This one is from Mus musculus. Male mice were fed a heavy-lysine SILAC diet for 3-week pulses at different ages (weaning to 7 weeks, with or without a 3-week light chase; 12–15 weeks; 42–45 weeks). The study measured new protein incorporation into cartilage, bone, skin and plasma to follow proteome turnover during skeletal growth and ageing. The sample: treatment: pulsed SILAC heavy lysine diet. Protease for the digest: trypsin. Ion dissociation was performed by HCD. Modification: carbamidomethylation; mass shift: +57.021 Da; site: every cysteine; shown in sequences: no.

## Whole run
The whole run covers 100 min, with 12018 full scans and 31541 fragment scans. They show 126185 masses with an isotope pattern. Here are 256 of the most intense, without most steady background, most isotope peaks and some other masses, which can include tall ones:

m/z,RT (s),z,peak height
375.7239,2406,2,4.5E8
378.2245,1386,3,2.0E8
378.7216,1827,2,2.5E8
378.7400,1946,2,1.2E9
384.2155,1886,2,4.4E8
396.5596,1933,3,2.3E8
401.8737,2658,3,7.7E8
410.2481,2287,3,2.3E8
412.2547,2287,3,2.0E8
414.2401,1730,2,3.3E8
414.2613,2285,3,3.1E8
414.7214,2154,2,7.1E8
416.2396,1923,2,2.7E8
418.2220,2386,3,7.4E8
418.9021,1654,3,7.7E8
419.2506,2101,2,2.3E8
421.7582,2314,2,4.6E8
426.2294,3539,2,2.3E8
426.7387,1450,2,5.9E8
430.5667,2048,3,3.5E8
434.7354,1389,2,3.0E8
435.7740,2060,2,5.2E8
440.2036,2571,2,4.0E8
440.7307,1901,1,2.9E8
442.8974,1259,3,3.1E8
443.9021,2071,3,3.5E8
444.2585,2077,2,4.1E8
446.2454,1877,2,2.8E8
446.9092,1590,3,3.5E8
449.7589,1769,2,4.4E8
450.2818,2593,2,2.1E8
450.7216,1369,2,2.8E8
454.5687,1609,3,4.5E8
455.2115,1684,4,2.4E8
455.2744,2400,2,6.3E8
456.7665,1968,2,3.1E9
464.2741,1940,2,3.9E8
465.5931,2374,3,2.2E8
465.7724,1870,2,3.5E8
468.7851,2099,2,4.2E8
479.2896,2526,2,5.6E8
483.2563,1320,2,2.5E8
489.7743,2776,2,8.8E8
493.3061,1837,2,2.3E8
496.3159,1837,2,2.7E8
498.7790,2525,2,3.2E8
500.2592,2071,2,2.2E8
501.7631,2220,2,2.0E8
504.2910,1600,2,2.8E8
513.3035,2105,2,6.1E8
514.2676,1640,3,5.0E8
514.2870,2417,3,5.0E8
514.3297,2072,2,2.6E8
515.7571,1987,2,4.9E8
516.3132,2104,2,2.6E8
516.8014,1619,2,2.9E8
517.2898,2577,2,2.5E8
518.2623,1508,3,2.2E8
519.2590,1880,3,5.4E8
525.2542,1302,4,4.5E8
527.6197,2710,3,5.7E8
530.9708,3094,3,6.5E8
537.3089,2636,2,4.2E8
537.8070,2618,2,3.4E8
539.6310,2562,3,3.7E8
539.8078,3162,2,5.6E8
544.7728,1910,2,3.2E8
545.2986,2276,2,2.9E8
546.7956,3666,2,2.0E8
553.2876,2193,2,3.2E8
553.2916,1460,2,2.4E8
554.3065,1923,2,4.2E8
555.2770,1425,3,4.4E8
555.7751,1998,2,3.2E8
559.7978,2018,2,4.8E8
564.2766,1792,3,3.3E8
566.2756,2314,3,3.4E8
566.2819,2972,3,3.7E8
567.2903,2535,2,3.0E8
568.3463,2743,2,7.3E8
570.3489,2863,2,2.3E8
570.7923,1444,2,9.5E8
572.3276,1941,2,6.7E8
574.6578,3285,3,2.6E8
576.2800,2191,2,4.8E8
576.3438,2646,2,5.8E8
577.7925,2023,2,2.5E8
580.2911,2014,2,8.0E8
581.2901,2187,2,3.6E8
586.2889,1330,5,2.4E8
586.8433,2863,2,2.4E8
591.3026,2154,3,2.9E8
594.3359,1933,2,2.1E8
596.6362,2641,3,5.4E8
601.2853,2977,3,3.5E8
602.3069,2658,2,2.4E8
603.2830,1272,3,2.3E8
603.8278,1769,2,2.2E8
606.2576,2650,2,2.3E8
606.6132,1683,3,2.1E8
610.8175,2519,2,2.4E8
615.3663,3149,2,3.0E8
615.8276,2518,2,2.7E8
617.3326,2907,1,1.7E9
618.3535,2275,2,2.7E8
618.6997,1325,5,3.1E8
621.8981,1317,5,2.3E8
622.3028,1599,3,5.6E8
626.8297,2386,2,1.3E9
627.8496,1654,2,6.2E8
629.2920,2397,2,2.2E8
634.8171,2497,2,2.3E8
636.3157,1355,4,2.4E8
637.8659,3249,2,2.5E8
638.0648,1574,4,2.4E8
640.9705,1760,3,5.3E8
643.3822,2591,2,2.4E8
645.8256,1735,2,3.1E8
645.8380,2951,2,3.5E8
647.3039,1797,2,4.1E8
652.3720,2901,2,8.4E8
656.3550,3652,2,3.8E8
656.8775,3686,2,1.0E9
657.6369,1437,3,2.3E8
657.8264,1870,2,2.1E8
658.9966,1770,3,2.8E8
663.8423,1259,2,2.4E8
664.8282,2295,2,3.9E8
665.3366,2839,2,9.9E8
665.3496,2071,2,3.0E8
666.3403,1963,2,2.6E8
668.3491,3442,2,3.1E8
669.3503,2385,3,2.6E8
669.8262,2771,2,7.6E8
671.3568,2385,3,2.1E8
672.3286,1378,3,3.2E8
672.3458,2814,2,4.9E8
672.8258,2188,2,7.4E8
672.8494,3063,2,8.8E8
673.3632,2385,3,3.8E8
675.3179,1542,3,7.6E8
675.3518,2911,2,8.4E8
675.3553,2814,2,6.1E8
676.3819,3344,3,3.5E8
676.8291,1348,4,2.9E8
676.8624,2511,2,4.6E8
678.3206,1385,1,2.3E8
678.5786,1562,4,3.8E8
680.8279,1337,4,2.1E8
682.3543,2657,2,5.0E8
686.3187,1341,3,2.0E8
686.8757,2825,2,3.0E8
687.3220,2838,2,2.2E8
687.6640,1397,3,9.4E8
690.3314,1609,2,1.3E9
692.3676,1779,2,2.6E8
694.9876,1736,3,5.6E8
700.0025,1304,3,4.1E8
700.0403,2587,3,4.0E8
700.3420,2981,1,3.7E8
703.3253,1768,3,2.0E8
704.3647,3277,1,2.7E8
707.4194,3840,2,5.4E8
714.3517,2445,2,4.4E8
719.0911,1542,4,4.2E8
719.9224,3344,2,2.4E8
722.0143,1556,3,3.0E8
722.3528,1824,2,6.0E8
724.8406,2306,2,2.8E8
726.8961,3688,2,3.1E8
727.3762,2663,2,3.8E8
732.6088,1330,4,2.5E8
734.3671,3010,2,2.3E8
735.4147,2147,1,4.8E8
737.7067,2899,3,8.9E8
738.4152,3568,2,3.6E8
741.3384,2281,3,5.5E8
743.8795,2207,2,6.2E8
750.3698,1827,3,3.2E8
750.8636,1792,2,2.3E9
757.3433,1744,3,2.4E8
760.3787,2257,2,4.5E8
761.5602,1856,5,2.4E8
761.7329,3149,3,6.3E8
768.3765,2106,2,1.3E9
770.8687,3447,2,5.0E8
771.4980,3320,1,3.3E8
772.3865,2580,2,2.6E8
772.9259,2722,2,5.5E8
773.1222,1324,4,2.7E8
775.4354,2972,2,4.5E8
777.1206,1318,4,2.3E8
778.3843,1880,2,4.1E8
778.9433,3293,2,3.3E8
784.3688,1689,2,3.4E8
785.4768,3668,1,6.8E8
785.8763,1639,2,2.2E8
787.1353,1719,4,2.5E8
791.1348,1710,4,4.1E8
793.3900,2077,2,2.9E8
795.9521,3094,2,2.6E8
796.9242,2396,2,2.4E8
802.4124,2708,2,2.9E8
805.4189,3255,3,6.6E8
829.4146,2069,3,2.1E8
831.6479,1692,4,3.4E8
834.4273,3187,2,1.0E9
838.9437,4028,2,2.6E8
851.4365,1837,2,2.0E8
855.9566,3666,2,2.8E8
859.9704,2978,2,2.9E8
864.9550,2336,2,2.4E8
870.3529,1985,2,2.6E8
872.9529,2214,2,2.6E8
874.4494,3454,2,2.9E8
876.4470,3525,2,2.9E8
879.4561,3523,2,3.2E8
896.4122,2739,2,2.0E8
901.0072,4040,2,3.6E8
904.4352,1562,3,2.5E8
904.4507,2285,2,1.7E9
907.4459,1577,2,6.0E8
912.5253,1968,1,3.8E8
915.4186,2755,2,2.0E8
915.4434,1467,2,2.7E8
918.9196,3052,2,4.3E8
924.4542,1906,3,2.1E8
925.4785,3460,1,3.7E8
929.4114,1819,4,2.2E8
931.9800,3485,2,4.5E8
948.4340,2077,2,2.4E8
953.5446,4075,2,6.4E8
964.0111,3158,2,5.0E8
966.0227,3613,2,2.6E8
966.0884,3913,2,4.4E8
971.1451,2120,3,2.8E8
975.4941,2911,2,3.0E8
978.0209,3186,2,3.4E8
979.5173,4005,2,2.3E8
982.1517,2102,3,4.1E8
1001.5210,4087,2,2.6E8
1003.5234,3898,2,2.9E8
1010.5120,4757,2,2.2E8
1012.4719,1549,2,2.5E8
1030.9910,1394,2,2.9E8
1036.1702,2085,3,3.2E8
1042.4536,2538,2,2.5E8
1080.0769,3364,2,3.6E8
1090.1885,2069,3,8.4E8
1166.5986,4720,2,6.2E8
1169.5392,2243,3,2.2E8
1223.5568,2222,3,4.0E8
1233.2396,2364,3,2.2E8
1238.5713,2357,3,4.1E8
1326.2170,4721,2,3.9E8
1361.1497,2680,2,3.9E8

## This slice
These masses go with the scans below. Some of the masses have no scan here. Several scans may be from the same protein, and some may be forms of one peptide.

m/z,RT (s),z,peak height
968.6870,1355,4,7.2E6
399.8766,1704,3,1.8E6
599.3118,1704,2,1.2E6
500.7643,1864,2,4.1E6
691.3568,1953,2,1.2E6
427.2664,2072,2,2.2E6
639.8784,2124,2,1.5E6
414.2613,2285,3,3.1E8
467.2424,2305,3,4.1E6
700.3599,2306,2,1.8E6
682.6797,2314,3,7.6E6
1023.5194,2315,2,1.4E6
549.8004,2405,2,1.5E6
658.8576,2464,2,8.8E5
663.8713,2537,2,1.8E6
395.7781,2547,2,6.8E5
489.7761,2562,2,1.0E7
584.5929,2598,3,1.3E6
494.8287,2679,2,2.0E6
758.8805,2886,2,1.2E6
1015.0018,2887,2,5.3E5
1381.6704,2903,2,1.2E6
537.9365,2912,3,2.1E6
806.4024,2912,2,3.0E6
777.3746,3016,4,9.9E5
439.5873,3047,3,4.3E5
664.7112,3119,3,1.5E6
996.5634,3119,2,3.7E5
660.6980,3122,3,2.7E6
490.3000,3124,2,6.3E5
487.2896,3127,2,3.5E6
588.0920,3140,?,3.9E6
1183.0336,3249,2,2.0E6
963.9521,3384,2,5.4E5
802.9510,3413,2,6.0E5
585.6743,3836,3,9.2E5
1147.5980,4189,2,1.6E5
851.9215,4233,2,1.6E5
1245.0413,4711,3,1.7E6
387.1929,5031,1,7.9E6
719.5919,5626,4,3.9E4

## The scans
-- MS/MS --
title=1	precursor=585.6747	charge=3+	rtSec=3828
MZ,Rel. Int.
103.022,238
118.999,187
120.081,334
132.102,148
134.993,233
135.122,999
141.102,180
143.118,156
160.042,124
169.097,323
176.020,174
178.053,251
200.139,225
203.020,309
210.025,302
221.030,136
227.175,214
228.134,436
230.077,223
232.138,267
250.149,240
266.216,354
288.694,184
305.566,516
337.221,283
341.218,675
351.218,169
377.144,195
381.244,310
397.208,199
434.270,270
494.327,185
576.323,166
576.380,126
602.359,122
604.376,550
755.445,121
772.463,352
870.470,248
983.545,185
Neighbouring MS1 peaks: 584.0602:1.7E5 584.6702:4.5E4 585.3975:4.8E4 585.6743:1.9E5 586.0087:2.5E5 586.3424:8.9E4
Rank 1: GLK(+6)EGIPALDNFLDK(+6)L, 0.99
Annotation:
imm(F): 120.081
y1: 132.102
a2: 143.118
y2: 266.216
b7 2+: 351.218
internal DNF: 377.144
y3: 381.244
internal EGIP: 397.208
b4: 434.270
y4: 494.327
y10 2+: 576.323
a6: 576.380
b6: 604.376
y6: 755.445
b8: 772.463
y7: 870.470
y8: 983.545

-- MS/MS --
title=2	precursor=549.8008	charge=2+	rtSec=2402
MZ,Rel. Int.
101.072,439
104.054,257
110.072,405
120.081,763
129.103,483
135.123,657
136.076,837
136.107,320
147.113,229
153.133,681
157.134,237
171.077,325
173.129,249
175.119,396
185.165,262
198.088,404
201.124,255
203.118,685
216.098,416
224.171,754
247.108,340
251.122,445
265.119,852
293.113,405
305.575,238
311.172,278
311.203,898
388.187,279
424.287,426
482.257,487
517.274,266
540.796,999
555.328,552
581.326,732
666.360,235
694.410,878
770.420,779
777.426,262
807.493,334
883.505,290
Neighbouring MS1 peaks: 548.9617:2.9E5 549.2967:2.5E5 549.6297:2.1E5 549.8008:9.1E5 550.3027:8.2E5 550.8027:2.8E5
Rank 1: QSLSQMLSAK(+6), 0.99
Annotation:
a1: 101.072
imm(M): 104.054
y1-H2O: 135.123
y1-NH3: 136.107
y1: 153.133
internal SL-CO: 173.129
b2-H2O: 198.088
internal SL: 201.124
b2: 216.098
y2: 224.171
b3-H2O: 311.172
y3: 311.203
y4: 424.287
precursor-H2O 2+: 540.796
y5: 555.328
y6-NH3: 666.360
y7: 770.420
y8: 883.505

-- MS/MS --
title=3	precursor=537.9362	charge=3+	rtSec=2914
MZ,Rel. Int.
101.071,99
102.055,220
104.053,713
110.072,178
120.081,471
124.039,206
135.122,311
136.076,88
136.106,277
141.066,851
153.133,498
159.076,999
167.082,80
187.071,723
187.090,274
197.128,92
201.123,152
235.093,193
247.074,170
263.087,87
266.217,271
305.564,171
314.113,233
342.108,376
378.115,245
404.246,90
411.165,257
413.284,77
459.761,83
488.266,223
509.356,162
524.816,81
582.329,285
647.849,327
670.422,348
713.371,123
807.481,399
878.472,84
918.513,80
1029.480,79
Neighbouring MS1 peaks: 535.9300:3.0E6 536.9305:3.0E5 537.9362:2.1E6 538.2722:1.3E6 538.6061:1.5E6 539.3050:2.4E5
Rank 1: GEMMDLQHGSLFLK(+6), 0.99
Annotation:
imm(Q): 101.071
imm(E): 102.055
imm(M): 104.053
imm(H): 110.072
imm(F): 120.081
y1-H2O: 135.122
y1-NH3: 136.106
y1: 153.133
a2: 159.076
b2: 187.071
internal SL: 201.123
internal MM-CO: 235.093
internal MD: 247.074
internal MM: 263.087
y2: 266.217
internal MMD: 378.115
y7 2+: 404.246
y3: 413.284
y8-NH3 2+: 459.761
y9 2+: 524.816
y10 2+: 582.329
y11 2+: 647.849
y6: 670.422
y12 2+: 713.371
y7: 807.481
y8-NH3: 918.513

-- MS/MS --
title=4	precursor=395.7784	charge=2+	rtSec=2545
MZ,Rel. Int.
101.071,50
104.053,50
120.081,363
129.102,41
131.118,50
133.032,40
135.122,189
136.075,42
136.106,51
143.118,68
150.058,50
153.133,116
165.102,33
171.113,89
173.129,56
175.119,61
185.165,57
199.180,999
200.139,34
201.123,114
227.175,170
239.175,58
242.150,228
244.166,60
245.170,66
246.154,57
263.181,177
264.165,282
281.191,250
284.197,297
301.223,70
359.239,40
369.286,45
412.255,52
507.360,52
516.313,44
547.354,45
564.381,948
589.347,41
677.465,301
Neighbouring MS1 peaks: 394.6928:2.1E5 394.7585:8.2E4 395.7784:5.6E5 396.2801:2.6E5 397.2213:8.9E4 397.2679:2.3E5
Rank 1: LLGLLQK(+6), 0.50; LLGILQK(+6), 0.50
Mass alone cannot separate the I and L versions.
Annotation (top candidate):
imm(Q): 101.071
y1-H2O: 135.122
y1-NH3: 136.106
internal LG-CO: 143.118
y1: 153.133
internal LG: 171.113
a2: 199.180
b2: 227.175
internal LQ: 242.150
y2-H2O: 263.181
y2-NH3: 264.165
y2: 281.191
b3: 284.197
internal GLLQ: 412.255
y4: 507.360
y5-NH3: 547.354
y5: 564.381
y6: 677.465

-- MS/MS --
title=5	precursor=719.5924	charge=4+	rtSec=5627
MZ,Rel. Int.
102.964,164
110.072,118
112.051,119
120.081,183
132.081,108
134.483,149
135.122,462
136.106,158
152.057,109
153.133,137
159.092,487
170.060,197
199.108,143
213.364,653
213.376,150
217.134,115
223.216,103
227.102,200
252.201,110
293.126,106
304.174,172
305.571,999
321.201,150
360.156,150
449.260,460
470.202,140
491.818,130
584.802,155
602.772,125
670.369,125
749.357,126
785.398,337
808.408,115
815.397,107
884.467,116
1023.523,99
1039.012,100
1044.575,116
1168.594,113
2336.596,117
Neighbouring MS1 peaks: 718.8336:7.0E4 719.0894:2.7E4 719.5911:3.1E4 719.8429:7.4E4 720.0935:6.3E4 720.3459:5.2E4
Rank 1: WK(+6)QPFDPENTEEAEFHVDESTTVK(+6), 0.90
Annotation:
imm(H): 110.072
imm(F): 120.081
y1-H2O: 135.122
y1-NH3: 136.106
y1: 153.133
imm(W): 159.092
y2: 252.201
b2-NH3: 304.174
b2: 321.201
internal PFD: 360.156
b3: 449.260
y10 2+: 584.802
y6: 670.369
y13 2+: 749.357
y7: 785.398
b6: 808.408
y8: 884.467
y10: 1168.594

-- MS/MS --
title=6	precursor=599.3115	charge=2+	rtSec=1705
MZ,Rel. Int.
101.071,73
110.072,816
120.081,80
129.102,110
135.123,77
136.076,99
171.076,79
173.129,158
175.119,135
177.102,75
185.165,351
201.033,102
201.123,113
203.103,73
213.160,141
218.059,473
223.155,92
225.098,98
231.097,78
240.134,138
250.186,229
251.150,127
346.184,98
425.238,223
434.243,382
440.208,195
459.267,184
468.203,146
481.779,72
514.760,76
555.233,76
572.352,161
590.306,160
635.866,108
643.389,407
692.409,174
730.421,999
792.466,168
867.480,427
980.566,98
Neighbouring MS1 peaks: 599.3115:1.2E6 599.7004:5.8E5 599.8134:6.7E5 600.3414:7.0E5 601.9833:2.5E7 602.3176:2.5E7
Rank 1: GCLHSAILNGR, 0.99
Annotation:
imm(H): 110.072
y1: 175.119
b2: 218.059
internal LH-CO: 223.155
internal HS: 225.098
internal LH: 251.150
y3: 346.184
y8-H2O 2+: 425.238
y8 2+: 434.243
a4: 440.208
y4: 459.267
b4: 468.203
y9-H2O 2+: 481.779
b5: 555.233
y5: 572.352
precursor-H2O 2+: 590.306
y6: 643.389
y7: 730.421
y8: 867.480
y9: 980.566

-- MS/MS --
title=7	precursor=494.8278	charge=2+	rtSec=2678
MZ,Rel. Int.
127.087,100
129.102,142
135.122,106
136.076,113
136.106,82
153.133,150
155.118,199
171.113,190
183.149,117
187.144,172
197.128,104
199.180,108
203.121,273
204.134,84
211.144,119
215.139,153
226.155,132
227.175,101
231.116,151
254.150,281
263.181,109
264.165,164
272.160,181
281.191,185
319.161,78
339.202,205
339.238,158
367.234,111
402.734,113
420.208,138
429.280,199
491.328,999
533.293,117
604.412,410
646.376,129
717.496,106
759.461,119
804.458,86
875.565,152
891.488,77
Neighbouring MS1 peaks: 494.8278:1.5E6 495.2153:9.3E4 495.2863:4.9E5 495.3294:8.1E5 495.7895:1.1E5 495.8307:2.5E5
Rank 1: LGTLLPLQK(+6), 0.99
Annotation:
y1-H2O: 135.122
y1-NH3: 136.106
y1: 153.133
b2: 171.113
internal LP-CO: 183.149
internal TL-CO: 187.144
internal TL-H2O: 197.128
internal LL-CO: 199.180
internal LP: 211.144
internal TL: 215.139
internal LL: 227.175
b3-H2O: 254.150
y2-H2O: 263.181
y2-NH3: 264.165
b3: 272.160
y2: 281.191
internal PLQ: 339.202
b4-H2O: 367.234
y8-H2O 2+: 429.280
y4: 491.328
y5: 604.412
y6: 717.496
y8: 875.565

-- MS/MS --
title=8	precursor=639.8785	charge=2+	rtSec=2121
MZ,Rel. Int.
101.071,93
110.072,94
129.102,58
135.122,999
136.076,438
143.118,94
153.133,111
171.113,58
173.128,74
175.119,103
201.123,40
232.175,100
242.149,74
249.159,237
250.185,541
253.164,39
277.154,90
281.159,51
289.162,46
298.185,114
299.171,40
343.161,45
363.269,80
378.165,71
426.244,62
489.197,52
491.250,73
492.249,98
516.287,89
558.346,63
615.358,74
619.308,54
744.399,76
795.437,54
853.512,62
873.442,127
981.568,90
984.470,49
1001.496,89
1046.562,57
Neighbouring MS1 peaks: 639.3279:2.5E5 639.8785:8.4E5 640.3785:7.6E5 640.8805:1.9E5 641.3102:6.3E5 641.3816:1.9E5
Rank 1: YK(+6)QDVYLLPK(+6), 0.99
Annotation:
imm(Q): 101.071
y1-H2O: 135.122
imm(Y): 136.076
y1: 153.133
y2-H2O: 232.175
y2: 250.185
b2-NH3: 281.159
b2: 298.185
internal QDV: 343.161
y3: 363.269
internal DVY: 378.165
b3: 426.244
internal DVYL: 491.250
y9 2+: 558.346
y7: 853.512
y8: 981.568

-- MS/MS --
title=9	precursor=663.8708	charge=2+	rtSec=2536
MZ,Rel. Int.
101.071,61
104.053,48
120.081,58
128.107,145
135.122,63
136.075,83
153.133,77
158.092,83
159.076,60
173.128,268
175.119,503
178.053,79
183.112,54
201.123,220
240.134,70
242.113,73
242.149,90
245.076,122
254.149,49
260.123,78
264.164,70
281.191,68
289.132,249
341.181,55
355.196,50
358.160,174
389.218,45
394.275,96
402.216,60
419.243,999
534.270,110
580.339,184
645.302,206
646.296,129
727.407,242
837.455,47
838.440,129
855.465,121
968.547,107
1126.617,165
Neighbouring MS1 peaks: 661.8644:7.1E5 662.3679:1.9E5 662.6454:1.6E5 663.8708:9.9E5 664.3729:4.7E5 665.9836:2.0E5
Rank 1: VTGTLQFGELQK(+6), 0.99
Annotation:
imm(Q): 101.071
imm(F): 120.081
y1-H2O: 135.122
y1: 153.133
internal TG: 159.076
a2: 173.128
b2-H2O: 183.112
b2: 201.123
b3-H2O: 240.134
internal TGT-H2O: 242.113
internal LQ: 242.149
internal TGT: 260.123
y2-NH3: 264.164
y2: 281.191
b4-H2O: 341.181
internal LQF: 389.218
y3: 394.275
y5: 580.339
y6: 727.407
y7-H2O: 837.455
y7-NH3: 838.440
y7: 855.465
y8: 968.547
y10: 1126.617

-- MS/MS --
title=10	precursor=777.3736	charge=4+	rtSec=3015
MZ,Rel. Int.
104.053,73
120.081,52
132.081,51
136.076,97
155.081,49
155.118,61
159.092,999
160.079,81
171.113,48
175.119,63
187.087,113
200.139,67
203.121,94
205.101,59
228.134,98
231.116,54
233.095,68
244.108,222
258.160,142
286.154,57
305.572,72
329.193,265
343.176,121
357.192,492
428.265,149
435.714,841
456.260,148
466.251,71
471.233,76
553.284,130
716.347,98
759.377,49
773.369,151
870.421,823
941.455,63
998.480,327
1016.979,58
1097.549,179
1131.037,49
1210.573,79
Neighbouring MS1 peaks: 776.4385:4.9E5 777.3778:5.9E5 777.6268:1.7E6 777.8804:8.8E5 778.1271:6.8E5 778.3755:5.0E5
Rank 1: LGWVMTSADLNQDGHGDLVVGAPGYSHPGR, 0.99
Annotation:
imm(M): 104.053
imm(Y): 136.076
internal PG: 155.081
imm(W): 159.092
b2: 171.113
y1: 175.119
internal LN-CO: 200.139
internal VM-CO: 203.121
internal MT-CO: 205.101
internal LN: 228.134
internal VM: 231.116
internal MT: 233.095
internal GW: 244.108
internal WV-CO: 258.160
internal WV: 286.154
y3: 329.193
internal GWV: 343.176
b3: 357.192
a4: 428.265
y8 2+: 435.714
b4: 456.260
y4: 466.251
y9 2+: 471.233
y5: 553.284
y6: 716.347
y7: 773.369
y8: 870.421
y9: 941.455
y10: 998.480
y20 2+: 1016.979
y11: 1097.549
y22 2+: 1131.037

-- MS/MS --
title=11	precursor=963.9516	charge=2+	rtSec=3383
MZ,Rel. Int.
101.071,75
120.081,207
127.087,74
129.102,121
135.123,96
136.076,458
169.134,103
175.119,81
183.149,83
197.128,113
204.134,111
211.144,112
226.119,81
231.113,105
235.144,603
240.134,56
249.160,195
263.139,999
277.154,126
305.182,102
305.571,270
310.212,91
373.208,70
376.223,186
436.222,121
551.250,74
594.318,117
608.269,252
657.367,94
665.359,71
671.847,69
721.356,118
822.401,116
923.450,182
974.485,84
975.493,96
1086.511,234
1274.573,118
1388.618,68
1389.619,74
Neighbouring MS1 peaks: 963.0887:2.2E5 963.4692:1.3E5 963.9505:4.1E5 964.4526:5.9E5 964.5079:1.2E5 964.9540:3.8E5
Rank 1: VYIYNGMYTTLGDMTGK, 0.99
Annotation:
y1-H2O: 129.102
imm(Y): 136.076
y2: 204.134
a2: 235.144
internal YI-CO: 249.160
b2: 263.139
internal YI: 277.154
y3: 305.182
internal TTLG: 373.208
b3: 376.223
y4: 436.222
y5: 551.250
y6: 608.269
y7: 721.356
y8: 822.401
y9: 923.450
y10: 1086.511
y12: 1274.573
y13: 1388.618
y13 iso1: 1389.619

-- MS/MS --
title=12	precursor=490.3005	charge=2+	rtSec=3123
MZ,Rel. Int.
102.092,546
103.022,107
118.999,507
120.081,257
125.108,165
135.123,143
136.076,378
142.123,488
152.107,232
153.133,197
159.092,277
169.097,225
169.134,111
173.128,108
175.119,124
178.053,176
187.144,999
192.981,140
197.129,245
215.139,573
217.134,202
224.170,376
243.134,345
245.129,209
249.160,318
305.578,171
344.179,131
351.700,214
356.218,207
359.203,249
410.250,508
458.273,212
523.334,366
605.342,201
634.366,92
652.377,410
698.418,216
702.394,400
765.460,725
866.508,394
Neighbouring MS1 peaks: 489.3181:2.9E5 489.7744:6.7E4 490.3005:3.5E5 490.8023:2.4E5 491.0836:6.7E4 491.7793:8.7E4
Rank 1: LTLELWAK(+6), 0.99
Annotation:
y1-H2O: 135.123
y1: 153.133
imm(W): 159.092
a2: 187.144
b2-H2O: 197.129
b2: 215.139
y2: 224.170
internal LE: 243.134
internal TLE: 344.179
internal LEL: 356.218
y3: 410.250
y4: 523.334
y5-H2O: 634.366
y5: 652.377
y6: 765.460
y7: 866.508

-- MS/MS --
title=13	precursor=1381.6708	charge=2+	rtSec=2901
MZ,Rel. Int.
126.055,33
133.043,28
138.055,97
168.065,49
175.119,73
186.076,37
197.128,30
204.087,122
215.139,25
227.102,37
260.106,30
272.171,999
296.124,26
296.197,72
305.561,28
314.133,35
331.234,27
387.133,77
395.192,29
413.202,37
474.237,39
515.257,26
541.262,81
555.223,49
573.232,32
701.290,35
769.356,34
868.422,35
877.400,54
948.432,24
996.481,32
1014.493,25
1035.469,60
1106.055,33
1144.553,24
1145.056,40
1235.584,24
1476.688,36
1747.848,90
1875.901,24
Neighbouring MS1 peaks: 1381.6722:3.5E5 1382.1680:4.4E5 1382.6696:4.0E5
Rank 1: LTVCPESVQPLSSQSLSASSSTGADPR picked at isotope +1, 0.90
Annotation:
imm(C(cam)): 133.043
y1: 175.119
b2-H2O: 197.128
b2: 215.139
internal PE: 227.102
internal VC: 260.106
y2: 272.171
internal PES-H2O: 296.124
b3-H2O: 296.197
internal PES: 314.133
internal CPE: 387.133
internal PESV: 413.202
b4: 474.237
y5: 515.257
internal PESVQ: 541.262
y16 2+: 769.356
b8-H2O: 868.422
y9: 877.400
y10: 948.432
b9-H2O: 996.481
b9: 1014.493
y11: 1035.469
y23 2+: 1144.553
y23 2+ iso1: 1145.056
y13: 1235.584
y18: 1747.848
y19: 1875.901

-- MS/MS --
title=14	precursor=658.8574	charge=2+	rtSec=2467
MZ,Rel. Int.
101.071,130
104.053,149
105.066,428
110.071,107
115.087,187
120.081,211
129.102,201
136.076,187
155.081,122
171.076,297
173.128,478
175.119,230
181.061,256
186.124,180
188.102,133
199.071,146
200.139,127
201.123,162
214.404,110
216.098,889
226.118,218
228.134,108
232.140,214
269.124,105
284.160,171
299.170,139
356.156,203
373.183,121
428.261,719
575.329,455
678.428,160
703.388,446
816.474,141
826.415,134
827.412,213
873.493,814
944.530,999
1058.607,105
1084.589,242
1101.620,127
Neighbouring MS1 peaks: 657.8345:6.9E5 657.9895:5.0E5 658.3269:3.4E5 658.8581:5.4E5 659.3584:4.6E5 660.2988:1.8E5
Rank 1: SQR(cit)AGLQFPVGR, 0.85; none of these, 0.15
Annotation:
imm(Q): 101.071
imm(F): 120.081
y1: 175.119
a2: 188.102
b2-NH3: 199.071
b2: 216.098
y2: 232.140
internal GLQ: 299.170
b3-NH3: 356.156
b3: 373.183
y4: 428.261
y5: 575.329
y6: 703.388
y7: 816.474
y8: 873.493
y9: 944.530
y10-NH3: 1084.589
y10: 1101.620

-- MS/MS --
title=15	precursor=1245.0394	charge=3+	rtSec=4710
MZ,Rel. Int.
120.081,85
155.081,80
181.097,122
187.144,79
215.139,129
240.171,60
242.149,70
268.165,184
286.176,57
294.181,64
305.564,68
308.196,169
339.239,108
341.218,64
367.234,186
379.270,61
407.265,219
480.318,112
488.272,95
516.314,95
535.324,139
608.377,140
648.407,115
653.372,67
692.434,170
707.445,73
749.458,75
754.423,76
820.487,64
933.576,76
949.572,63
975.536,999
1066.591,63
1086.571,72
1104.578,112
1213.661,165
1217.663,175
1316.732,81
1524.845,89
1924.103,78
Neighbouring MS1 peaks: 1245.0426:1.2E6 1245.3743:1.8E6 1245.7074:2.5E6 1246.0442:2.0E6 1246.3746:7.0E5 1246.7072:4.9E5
Rank 1: TLAPPLVQITGPYFPTLPGLVLQVLEPPQHGALQK, 0.90
Annotation:
imm(F): 120.081
internal GP: 155.081
a2: 187.144
b2: 215.139
internal QI: 242.149
b3-H2O: 268.165
b3: 286.176
internal PPL: 308.196
internal LVQ: 341.218
internal PGLV: 367.234
internal PPLV: 407.265
internal PGLVL: 480.318
y9 2+: 488.272
y5: 516.314
internal PPLVQ: 535.324
internal PGLVLQ: 608.377
internal PPLVQI: 648.407
y6: 653.372
b7: 692.434
b8: 820.487
b9: 933.576
y9: 975.536
y10-H2O: 1086.571
y10: 1104.578
y11: 1217.663
y12: 1316.732
y18: 1924.103

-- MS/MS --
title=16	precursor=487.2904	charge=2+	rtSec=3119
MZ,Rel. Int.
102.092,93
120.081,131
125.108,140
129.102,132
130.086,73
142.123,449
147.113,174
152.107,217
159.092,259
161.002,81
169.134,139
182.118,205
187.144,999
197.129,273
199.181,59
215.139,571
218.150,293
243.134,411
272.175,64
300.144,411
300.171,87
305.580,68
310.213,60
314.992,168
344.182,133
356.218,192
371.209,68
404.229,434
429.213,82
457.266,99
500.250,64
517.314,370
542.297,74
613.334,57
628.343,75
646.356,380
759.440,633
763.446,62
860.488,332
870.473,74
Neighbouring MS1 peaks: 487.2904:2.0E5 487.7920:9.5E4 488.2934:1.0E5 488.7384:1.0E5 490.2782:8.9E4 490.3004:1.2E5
Against scan 12, this peptide measures about 6.02 Da lighter. Shared peaks include that scan's b2. Shifted by that mass: that scan's y1 to 147.113, y2 to 218.150, y3 to 404.229, y4 to 517.314, y5 to 646.356.
Rank 1: LTLELWAK, 0.99
Annotation:
y1-H2O: 129.102
y1-NH3: 130.086
y1: 147.113
imm(W): 159.092
a2: 187.144
b2-H2O: 197.129
b2: 215.139
y2: 218.150
internal LE: 243.134
internal LW-CO: 272.175
internal LW: 300.171
b3-H2O: 310.213
internal TLE: 344.182
internal LEL: 356.218
internal LWA: 371.209
y3: 404.229
internal ELW: 429.213
b4: 457.266
internal ELWA: 500.250
y4: 517.314
internal LELW: 542.297
y5-H2O: 628.343
y5: 646.356
y6: 759.440
y7: 860.488

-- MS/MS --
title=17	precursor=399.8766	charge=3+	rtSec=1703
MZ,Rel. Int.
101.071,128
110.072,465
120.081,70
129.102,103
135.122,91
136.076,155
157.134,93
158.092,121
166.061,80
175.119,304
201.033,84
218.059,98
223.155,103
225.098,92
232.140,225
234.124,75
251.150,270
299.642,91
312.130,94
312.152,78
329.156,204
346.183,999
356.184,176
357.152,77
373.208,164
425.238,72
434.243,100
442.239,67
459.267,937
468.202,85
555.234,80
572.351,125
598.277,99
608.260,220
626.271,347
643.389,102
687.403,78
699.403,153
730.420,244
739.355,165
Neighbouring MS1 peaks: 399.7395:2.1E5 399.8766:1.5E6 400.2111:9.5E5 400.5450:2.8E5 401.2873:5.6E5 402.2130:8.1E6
The same neutral mass as scan 6, in a different charge state and at about the same time. Recurring here: scan 6's b5, y1, y3, y4, y5, y6, y7 and y8 2+.
Rank 1: GCLHSAILNGR, 0.99
Annotation:
imm(H): 110.072
y1-NH3: 158.092
y1: 175.119
b2: 218.059
internal LH-CO: 223.155
internal HS: 225.098
y2: 232.140
internal LH: 251.150
y3-NH3: 329.156
y3: 346.183
y8-H2O 2+: 425.238
y8 2+: 434.243
y4-NH3: 442.239
y4: 459.267
b4: 468.202
b5: 555.234
y5: 572.351
a6: 598.277
b6-H2O: 608.260
b6: 626.271
y6: 643.389
y7: 730.420
b7: 739.355

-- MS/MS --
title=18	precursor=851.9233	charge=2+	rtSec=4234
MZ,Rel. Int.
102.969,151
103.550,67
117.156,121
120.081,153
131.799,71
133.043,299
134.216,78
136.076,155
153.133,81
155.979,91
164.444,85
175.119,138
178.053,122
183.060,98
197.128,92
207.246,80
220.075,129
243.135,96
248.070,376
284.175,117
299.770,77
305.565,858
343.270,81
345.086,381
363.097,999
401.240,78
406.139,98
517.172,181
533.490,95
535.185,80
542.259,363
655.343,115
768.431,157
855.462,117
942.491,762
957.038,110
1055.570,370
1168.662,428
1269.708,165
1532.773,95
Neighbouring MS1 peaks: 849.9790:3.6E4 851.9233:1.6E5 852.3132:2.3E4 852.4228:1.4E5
Rank 1: CSDATLLSSLLEEMK(+6), 0.99
Annotation:
a1: 133.043
y1: 153.133
a2: 220.075
internal LE: 243.135
b2: 248.070
y2: 284.175
b3-H2O: 345.086
b3: 363.097
internal LLSS: 401.240
b5-H2O: 517.172
b5: 535.185
y4: 542.259
y5: 655.343
y6: 768.431
y7: 855.462
y8: 942.491
y9: 1055.570
y10: 1168.662
y11: 1269.708

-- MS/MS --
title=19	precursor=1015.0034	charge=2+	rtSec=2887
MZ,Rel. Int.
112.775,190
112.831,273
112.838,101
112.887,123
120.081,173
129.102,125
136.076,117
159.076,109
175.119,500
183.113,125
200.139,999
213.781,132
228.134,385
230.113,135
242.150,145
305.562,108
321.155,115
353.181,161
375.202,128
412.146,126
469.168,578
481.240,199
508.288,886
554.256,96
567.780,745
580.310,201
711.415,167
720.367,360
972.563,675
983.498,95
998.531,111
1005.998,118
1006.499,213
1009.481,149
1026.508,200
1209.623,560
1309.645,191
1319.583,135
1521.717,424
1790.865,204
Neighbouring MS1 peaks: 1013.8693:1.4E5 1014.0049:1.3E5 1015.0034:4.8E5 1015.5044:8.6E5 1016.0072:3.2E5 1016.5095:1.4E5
Rank 1: (pyro)-QQLQVISDREEPDVAYR, 0.90
Annotation:
imm(Y): 136.076
y1: 175.119
internal QV-CO: 200.139
internal QV: 228.134
internal QL: 242.150
y2-NH3: 321.155
b3: 353.181
b4: 481.240
y4: 508.288
y9 2+: 567.780
b5: 580.310
y6: 720.367
precursor-H2O 2+: 1005.998
precursor-H2O 2+ iso1: 1006.499
b11: 1309.645
y11-NH3: 1319.583
b13: 1521.717

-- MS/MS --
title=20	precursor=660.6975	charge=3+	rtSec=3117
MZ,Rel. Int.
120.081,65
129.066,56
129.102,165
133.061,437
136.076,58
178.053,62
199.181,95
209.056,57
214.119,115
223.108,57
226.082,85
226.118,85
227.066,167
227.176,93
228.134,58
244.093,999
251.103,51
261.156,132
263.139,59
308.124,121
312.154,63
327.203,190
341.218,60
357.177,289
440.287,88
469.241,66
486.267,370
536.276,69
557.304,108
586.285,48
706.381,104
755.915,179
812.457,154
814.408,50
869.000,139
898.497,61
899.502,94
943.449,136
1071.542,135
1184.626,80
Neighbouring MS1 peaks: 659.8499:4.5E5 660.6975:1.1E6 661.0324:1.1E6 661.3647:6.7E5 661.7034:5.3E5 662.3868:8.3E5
Rank 1: DQLIVNLLKEEQAPQNK, 0.99
Annotation:
y1-H2O: 129.102
internal LI-CO: 199.181
internal VN: 214.119
b2-H2O: 226.082
internal PQ: 226.118
b2-NH3: 227.066
internal LI: 227.176
internal NL: 228.134
b2: 244.093
y2: 261.156
internal IVN: 327.203
internal NLL: 341.218
b3: 357.177
internal LIVN: 440.287
y4-NH3: 469.241
y4: 486.267
y9 2+: 536.276
y5: 557.304
y12 2+: 706.381
y13 2+: 755.915
y14 2+: 812.457
y7: 814.408
y15 2+: 869.000
y8: 943.449
y9: 1071.542
y10: 1184.626

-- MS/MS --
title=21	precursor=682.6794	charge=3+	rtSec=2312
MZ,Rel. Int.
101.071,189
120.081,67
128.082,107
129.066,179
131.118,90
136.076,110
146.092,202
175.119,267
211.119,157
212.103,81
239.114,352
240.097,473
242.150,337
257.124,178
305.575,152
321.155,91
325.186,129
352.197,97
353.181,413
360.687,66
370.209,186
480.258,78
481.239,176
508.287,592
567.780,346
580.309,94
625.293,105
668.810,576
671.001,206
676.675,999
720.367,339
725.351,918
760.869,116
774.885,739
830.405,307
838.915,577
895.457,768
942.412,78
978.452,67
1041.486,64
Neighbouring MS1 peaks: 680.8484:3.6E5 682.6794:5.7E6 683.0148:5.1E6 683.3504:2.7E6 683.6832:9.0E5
Relative to scan 19, the neutral mass is about 17.02 Da heavier. The peaks in common include scan 19's y1, y4, y6 and y9 2+. Shifted by that mass: that scan's b3 to 370.209.
Rank 1: QQLQVISDREEPDVAYR, 0.99
Annotation:
a1: 101.071
imm(Y): 136.076
y1: 175.119
b2-H2O: 239.114
b2-NH3: 240.097
internal QL: 242.150
b2: 257.124
y2-NH3: 321.155
b3-H2O: 352.197
b3-NH3: 353.181
y6 2+: 360.687
b3: 370.209
b4-H2O: 480.258
b4-NH3: 481.239
y4: 508.287
y9 2+: 567.780
b5-NH3: 580.309
y10 2+: 625.293
y11 2+: 668.810
precursor-H2O 3+: 676.675
y6: 720.367
y12 2+: 725.351
b13-H2O 2+: 760.869
y13 2+: 774.885
y14-NH3 2+: 830.405
y14 2+: 838.915
y15 2+: 895.457
y8: 978.452

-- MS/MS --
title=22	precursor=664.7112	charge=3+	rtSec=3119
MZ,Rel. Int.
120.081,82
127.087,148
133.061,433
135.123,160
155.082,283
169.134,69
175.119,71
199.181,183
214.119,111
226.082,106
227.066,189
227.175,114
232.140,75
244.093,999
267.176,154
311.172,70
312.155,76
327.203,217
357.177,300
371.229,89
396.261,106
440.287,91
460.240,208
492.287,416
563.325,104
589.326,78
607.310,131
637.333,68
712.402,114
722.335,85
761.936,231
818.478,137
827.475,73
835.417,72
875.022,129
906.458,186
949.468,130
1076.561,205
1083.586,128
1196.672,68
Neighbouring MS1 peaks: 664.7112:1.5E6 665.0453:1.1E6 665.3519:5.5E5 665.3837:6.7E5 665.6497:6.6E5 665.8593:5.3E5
Against scan 20, the neutral mass is about 12.04 Da heavier. Shared peaks include scan 20's b2 and b3. Shifted by that mass, divided by the ion's charge: that scan's y9 to 1083.586, y10 to 1196.672, y12 2+ to 712.402, y13 2+ to 761.936, y14 2+ to 818.478.
Rank 1: DQLIVNLLK(+6)EEQAPQNK(+6), 0.99
Annotation:
y1-H2O: 135.123
internal LI-CO: 199.181
internal VN: 214.119
b2-H2O: 226.082
b2-NH3: 227.066
internal LI: 227.175
b2: 244.093
y2: 267.176
internal IVN: 327.203
b3: 357.177
internal LIVN: 440.287
y4: 492.287
y5: 563.325
y12 2+: 712.402
y13 2+: 761.936
y14 2+: 818.478
y15 2+: 875.022
y8: 949.468
y9: 1083.586
y10: 1196.672

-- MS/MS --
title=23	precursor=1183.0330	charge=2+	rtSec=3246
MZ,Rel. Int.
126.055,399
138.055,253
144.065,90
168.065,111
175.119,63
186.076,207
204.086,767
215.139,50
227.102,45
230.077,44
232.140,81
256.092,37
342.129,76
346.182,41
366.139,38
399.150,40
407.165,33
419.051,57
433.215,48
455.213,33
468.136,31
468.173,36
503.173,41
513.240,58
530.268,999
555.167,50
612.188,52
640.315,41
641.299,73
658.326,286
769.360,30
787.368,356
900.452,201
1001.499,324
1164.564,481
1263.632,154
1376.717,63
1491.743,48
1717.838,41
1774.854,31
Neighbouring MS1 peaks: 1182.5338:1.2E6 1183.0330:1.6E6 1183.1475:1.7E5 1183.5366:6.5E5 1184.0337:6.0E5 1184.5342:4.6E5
Rank 1: GTDNDSGPEDLVYTIEQPSNGR picked at isotope +1, 0.99
Annotation:
y1: 175.119
internal TI: 215.139
internal PE: 227.102
internal DN: 230.077
y2: 232.140
b3-H2O: 256.092
internal PED: 342.129
y3: 346.182
internal GPED: 399.150
y4: 433.215
internal PEDL: 455.213
b5: 503.173
y5-NH3: 513.240
y5: 530.268
y6-H2O: 640.315
y6-NH3: 641.299
y6: 658.326
y7-H2O: 769.360
y7: 787.368
y8: 900.452
y9: 1001.499
y10: 1164.564
y11: 1263.632
y12: 1376.717
y13: 1491.743
y15: 1717.838
y16: 1774.854

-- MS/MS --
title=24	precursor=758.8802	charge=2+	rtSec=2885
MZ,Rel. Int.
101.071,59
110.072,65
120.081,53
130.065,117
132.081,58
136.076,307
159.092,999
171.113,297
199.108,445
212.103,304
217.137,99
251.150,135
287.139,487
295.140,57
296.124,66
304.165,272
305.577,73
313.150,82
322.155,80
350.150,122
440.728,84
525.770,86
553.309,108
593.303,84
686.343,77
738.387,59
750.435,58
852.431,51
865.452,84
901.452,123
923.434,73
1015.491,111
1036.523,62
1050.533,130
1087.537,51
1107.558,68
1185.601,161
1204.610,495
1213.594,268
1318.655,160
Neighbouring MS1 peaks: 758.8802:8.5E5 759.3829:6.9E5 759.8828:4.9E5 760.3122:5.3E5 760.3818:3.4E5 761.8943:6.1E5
Rank 1: TPNPALRN(deam)GQYWV, 0.95
Annotation:
imm(Q): 101.071
imm(Y): 136.076
imm(W): 159.092
a2: 171.113
b2: 199.108
internal PN: 212.103
b3-H2O: 295.140
b3-NH3: 296.124
y2: 304.165
b3: 313.150
internal YW-CO: 322.155
internal YW: 350.150
b10 2+: 525.770
internal PALRN(deam): 553.309
b8: 865.452
y7: 923.434
y8: 1036.523
b10: 1050.533
y9: 1107.558
a11: 1185.601
y10: 1204.610
b11: 1213.594
y11: 1318.655

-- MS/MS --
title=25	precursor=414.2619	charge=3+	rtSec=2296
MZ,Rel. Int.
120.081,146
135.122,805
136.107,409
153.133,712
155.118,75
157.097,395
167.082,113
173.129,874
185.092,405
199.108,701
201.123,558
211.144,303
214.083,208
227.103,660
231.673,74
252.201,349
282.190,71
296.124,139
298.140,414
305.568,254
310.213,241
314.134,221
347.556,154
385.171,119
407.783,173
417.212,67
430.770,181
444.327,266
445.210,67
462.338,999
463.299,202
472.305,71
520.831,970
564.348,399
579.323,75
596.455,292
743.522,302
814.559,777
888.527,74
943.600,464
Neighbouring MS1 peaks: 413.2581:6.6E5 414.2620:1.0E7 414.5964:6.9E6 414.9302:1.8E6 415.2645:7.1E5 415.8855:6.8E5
Rank 1: LPSKLQKITGR, 0.60; LSDLIAARILR, 0.15; none of these, 0.25
Different peptides fit this precursor.
Annotation (top candidate):
b2: 211.144
y8-H2O 2+: 463.299
y8 2+: 472.305
y10 2+: 564.348
y8: 943.600

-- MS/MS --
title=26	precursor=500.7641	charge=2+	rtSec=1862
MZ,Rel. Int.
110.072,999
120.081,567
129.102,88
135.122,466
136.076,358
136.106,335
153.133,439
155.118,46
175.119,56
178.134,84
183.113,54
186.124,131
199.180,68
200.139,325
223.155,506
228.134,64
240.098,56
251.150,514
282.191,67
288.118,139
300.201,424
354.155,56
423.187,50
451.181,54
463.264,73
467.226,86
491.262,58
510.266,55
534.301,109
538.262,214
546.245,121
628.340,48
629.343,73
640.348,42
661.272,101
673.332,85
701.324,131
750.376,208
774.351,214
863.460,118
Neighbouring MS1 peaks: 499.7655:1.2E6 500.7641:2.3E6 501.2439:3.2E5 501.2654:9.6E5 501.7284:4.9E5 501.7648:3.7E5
Rank 1: HLTDAYFK(+6), 0.99
Annotation:
imm(H): 110.072
imm(F): 120.081
y1-H2O: 135.122
imm(Y): 136.076
y1-NH3: 136.106
y1: 153.133
a2: 223.155
b2: 251.150
y2-H2O: 282.191
internal TDA: 288.118
y2: 300.201
internal TDAY: 451.181
y3: 463.264
b4: 467.226
a5: 510.266
y4: 534.301
b5: 538.262
a6: 673.332
b6: 701.324
y6: 750.376
y7: 863.460

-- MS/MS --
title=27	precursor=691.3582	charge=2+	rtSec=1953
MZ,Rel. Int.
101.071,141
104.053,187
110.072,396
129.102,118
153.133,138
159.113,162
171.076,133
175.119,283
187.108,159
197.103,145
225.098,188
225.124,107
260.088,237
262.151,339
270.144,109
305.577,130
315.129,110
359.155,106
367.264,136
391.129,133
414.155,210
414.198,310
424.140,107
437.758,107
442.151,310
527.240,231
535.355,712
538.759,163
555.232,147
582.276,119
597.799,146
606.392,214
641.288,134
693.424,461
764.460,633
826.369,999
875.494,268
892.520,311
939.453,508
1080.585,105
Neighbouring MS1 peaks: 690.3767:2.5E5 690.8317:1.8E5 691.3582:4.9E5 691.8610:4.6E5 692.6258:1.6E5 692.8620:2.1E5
Rank 1: VSDGMQASAPATLK(+6), 0.99
Annotation:
imm(Q): 101.071
imm(M): 104.053
y1: 153.133
a2: 159.113
b2: 187.108
internal SDG: 260.088
internal PAT: 270.144
b4: 359.155
y3: 367.264
internal SDGM: 391.129
y9-H2O 2+: 437.758
y5: 535.355
y6: 606.392
y7: 693.424
y8: 764.460
y9-NH3: 875.494
y9: 892.520
y11: 1080.585

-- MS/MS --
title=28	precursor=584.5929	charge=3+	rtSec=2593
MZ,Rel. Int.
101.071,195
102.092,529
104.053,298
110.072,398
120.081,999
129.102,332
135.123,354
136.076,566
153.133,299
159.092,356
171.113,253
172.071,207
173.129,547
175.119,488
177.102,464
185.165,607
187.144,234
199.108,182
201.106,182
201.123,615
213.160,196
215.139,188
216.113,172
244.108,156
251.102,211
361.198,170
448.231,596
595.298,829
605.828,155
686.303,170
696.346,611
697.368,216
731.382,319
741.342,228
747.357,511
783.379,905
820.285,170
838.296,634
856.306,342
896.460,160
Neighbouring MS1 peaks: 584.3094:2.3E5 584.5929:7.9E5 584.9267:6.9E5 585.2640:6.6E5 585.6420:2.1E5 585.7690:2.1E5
Rank 1: EDHSQDGSLSTFSWR, 0.99
Annotation:
imm(Q): 101.071
imm(H): 110.072
imm(F): 120.081
imm(W): 159.092
internal SL-CO: 173.129
y1: 175.119
internal SL: 201.123
y2: 361.198
y3: 448.231
y4: 595.298
y5: 696.346
y6: 783.379
b8-H2O: 838.296
b8: 856.306
y7: 896.460

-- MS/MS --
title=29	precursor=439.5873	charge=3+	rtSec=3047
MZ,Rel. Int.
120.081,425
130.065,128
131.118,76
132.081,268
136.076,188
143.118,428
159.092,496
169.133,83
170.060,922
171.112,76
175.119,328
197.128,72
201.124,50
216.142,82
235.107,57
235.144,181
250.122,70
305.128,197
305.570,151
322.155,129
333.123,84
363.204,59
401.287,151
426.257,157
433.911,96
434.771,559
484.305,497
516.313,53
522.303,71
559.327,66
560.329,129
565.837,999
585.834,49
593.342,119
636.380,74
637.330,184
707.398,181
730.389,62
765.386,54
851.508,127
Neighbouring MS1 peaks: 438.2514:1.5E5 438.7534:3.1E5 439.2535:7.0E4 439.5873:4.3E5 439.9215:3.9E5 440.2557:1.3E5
Rank 1: WYVPVRDLLR, 0.99
Annotation:
imm(Y): 136.076
imm(W): 159.092
internal VP-CO: 169.133
y1: 175.119
internal VP: 197.128
a2: 322.155
y3: 401.287
y7-NH3 2+: 426.257
precursor-NH3 3+: 433.911
y7 2+: 434.771
y8 2+: 484.305
y4: 516.313
y9 2+: 565.837
y7-NH3: 851.508

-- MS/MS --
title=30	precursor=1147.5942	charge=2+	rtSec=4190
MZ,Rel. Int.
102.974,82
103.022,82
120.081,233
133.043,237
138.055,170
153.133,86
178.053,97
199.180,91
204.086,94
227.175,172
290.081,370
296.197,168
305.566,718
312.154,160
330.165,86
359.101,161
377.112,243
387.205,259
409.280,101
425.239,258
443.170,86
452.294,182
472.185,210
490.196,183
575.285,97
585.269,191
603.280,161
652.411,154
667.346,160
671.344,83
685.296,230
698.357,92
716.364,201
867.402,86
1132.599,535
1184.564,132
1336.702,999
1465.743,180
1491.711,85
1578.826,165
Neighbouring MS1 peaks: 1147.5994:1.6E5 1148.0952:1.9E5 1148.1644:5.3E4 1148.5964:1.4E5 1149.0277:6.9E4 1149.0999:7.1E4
Rank 1: LLCESLLEPGCQLESLWIK(+6), 0.99
Annotation:
imm(C(cam)): 133.043
y1: 153.133
a2: 199.180
b2: 227.175
internal ESL-H2O: 312.154
internal ESL: 330.165
internal CES-H2O: 359.101
internal CES: 377.112
b3: 387.205
internal PGCQ: 443.170
y3: 452.294
internal LCES: 490.196
a5: 575.285
b5-H2O: 585.269
b5: 603.280
y5: 652.411
internal PGCQLE: 685.296
b6-H2O: 698.357
b6: 716.364
y11: 1336.702
y12: 1465.743
y13: 1578.826

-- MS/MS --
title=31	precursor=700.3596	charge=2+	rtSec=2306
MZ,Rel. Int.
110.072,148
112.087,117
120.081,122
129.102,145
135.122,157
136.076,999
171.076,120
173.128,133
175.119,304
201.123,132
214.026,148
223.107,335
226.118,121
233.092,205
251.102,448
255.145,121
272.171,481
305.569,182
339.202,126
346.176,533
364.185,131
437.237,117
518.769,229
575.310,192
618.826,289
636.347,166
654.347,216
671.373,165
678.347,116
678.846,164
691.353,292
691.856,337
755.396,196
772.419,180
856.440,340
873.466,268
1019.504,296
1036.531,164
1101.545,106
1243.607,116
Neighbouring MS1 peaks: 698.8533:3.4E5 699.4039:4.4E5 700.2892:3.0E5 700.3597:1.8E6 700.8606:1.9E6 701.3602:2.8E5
Rank 1: YSLYTTGWRPR, 0.99
Annotation:
imm(R-NH3): 112.087
imm(Y): 136.076
internal SL-CO: 173.128
y1: 175.119
internal SL: 201.123
a2: 223.107
b2-H2O: 233.092
b2: 251.102
y2-NH3: 255.145
y2: 272.171
b3-H2O: 346.176
b3: 364.185
y7 2+: 437.237
y8 2+: 518.769
y9 2+: 575.310
y10 2+: 618.826
y5-NH3: 654.347
y5: 671.373
precursor-H2O 2+: 691.353
precursor-H2O 2+ iso1: 691.856
y6-NH3: 755.396
y6: 772.419
y7-NH3: 856.440
y7: 873.466
y8-NH3: 1019.504
y8: 1036.531

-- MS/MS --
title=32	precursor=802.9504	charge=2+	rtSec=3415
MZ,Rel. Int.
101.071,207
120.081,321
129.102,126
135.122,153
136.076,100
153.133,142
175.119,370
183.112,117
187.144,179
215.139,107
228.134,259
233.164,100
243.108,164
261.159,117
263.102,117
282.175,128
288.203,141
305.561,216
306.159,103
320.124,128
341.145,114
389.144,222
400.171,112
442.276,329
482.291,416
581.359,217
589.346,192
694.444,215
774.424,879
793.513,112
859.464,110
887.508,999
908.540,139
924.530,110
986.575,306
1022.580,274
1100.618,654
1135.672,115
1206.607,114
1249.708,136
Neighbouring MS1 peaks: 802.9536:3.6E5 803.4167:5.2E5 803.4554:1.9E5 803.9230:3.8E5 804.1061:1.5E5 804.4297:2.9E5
Rank 1: LNQNLNDVLVSLEK(+6), 0.99
Annotation:
imm(Q): 101.071
y1-H2O: 135.122
y1: 153.133
b2: 228.134
y2: 282.175
y4: 482.291
y5: 581.359
y6: 694.444
y7: 793.513
y8: 908.540
y9: 1022.580
y10: 1135.672
y11: 1249.708

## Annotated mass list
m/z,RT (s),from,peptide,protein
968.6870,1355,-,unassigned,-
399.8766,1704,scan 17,GCLHSAILNGR,Cspg4
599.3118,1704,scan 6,GCLHSAILNGR,Cspg4
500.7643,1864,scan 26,HLTDAYFK(+6),Rpl6
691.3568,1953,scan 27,VSDGMQASAPATLK(+6),Cspg4
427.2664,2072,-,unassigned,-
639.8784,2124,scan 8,YK(+6)QDVYLLPK(+6),Ahcyl2 (or a close relative)
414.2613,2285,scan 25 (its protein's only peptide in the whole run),LPSKLQKITGR (uncertain),"Kcnj3, if the peptide is right (rests on one peptide)"
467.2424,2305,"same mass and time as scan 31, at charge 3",YSLYTTGWRPR,Emilin3
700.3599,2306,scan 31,YSLYTTGWRPR,Emilin3
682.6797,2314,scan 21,QQLQVISDREEPDVAYR,Cspg4
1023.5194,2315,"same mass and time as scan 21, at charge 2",QQLQVISDREEPDVAYR,Cspg4
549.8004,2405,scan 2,QSLSQMLSAK(+6),Copb1
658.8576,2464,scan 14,SQR(cit)AGLQFPVGR,H2az1 (or a close relative)
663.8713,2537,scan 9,VTGTLQFGELQK(+6),Cspg4
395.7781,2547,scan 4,LLGLLQK(+6) (I or L uncertain),Spr
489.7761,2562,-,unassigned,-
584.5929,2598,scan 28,EDHSQDGSLSTFSWR,Cspg4
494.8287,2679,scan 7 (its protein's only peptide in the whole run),LGTLLPLQK(+6),Lect2 (rests on one peptide)
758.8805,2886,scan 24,TPNPALRN(deam)GQYWV,Cspg4
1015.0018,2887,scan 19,(pyro)-QQLQVISDREEPDVAYR,Cspg4
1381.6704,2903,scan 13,LTVCPESVQPLSSQSLSASSSTGADPR picked at isotope +1,Cspg4
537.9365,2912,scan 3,GEMMDLQHGSLFLK(+6),Ldha
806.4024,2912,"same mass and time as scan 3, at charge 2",GEMMDLQHGSLFLK(+6),Ldha
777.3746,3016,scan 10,LGWVMTSADLNQDGHGDLVVGAPGYSHPGR,Gpld1
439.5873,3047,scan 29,WYVPVRDLLR,Gpld1
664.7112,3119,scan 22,DQLIVNLLK(+6)EEQAPQNK(+6),Ldha
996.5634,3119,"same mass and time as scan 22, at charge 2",DQLIVNLLK(+6)EEQAPQNK(+6),Ldha
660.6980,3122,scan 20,DQLIVNLLKEEQAPQNK,Ldha
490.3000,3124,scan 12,LTLELWAK(+6),Cspg4
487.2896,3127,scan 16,LTLELWAK,Cspg4
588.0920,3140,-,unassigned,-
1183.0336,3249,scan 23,GTDNDSGPEDLVYTIEQPSNGR picked at isotope +1,Cspg4
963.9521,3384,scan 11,VYIYNGMYTTLGDMTGK,Gpld1
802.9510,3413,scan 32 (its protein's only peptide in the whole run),LNQNLNDVLVSLEK(+6),Bin1 (rests on one peptide)
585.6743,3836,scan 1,GLK(+6)EGIPALDNFLDK(+6)L,Eef2
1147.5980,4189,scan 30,LLCESLLEPGCQLESLWIK(+6),Rnh1
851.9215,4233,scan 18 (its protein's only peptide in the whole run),CSDATLLSSLLEEMK(+6),Ap3d1 (rests on one peptide)
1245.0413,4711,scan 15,TLAPPLVQITGPYFPTLPGLVLQVLEPPQHGALQK,Cspg4
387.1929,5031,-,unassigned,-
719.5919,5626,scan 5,WK(+6)QPFDPENTEEAEFHVDESTTVK(+6),Serpina1d

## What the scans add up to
- Scans 3, 20 and 22: 2 peptides of L-lactate dehydrogenase A chain (Ldha, P06151). These scans cover residues 6-22 and 60-73 of its 332 residues.
- Scans 6, 9, 12, 13, 15, 16, 17, 19, 21, 23, 24, 27 and 28: 10 peptides of Chondroitin sulfate proteoglycan 4 (Cspg4, Q8VHY0). These scans cover residues 169-179, 643-656, 704-715, 1379-1428, 1504-1525, 1595-1621, 1969-1985, 2147-2154 and 2315-2327 of its 2327 residues.
- Scans 10, 11 and 29: 3 peptides of Phosphatidylinositol-glycan-specific phospholipase D (Gpld1, O70362). These scans cover residues 178-187, 378-407 and 755-771 of its 837 residues.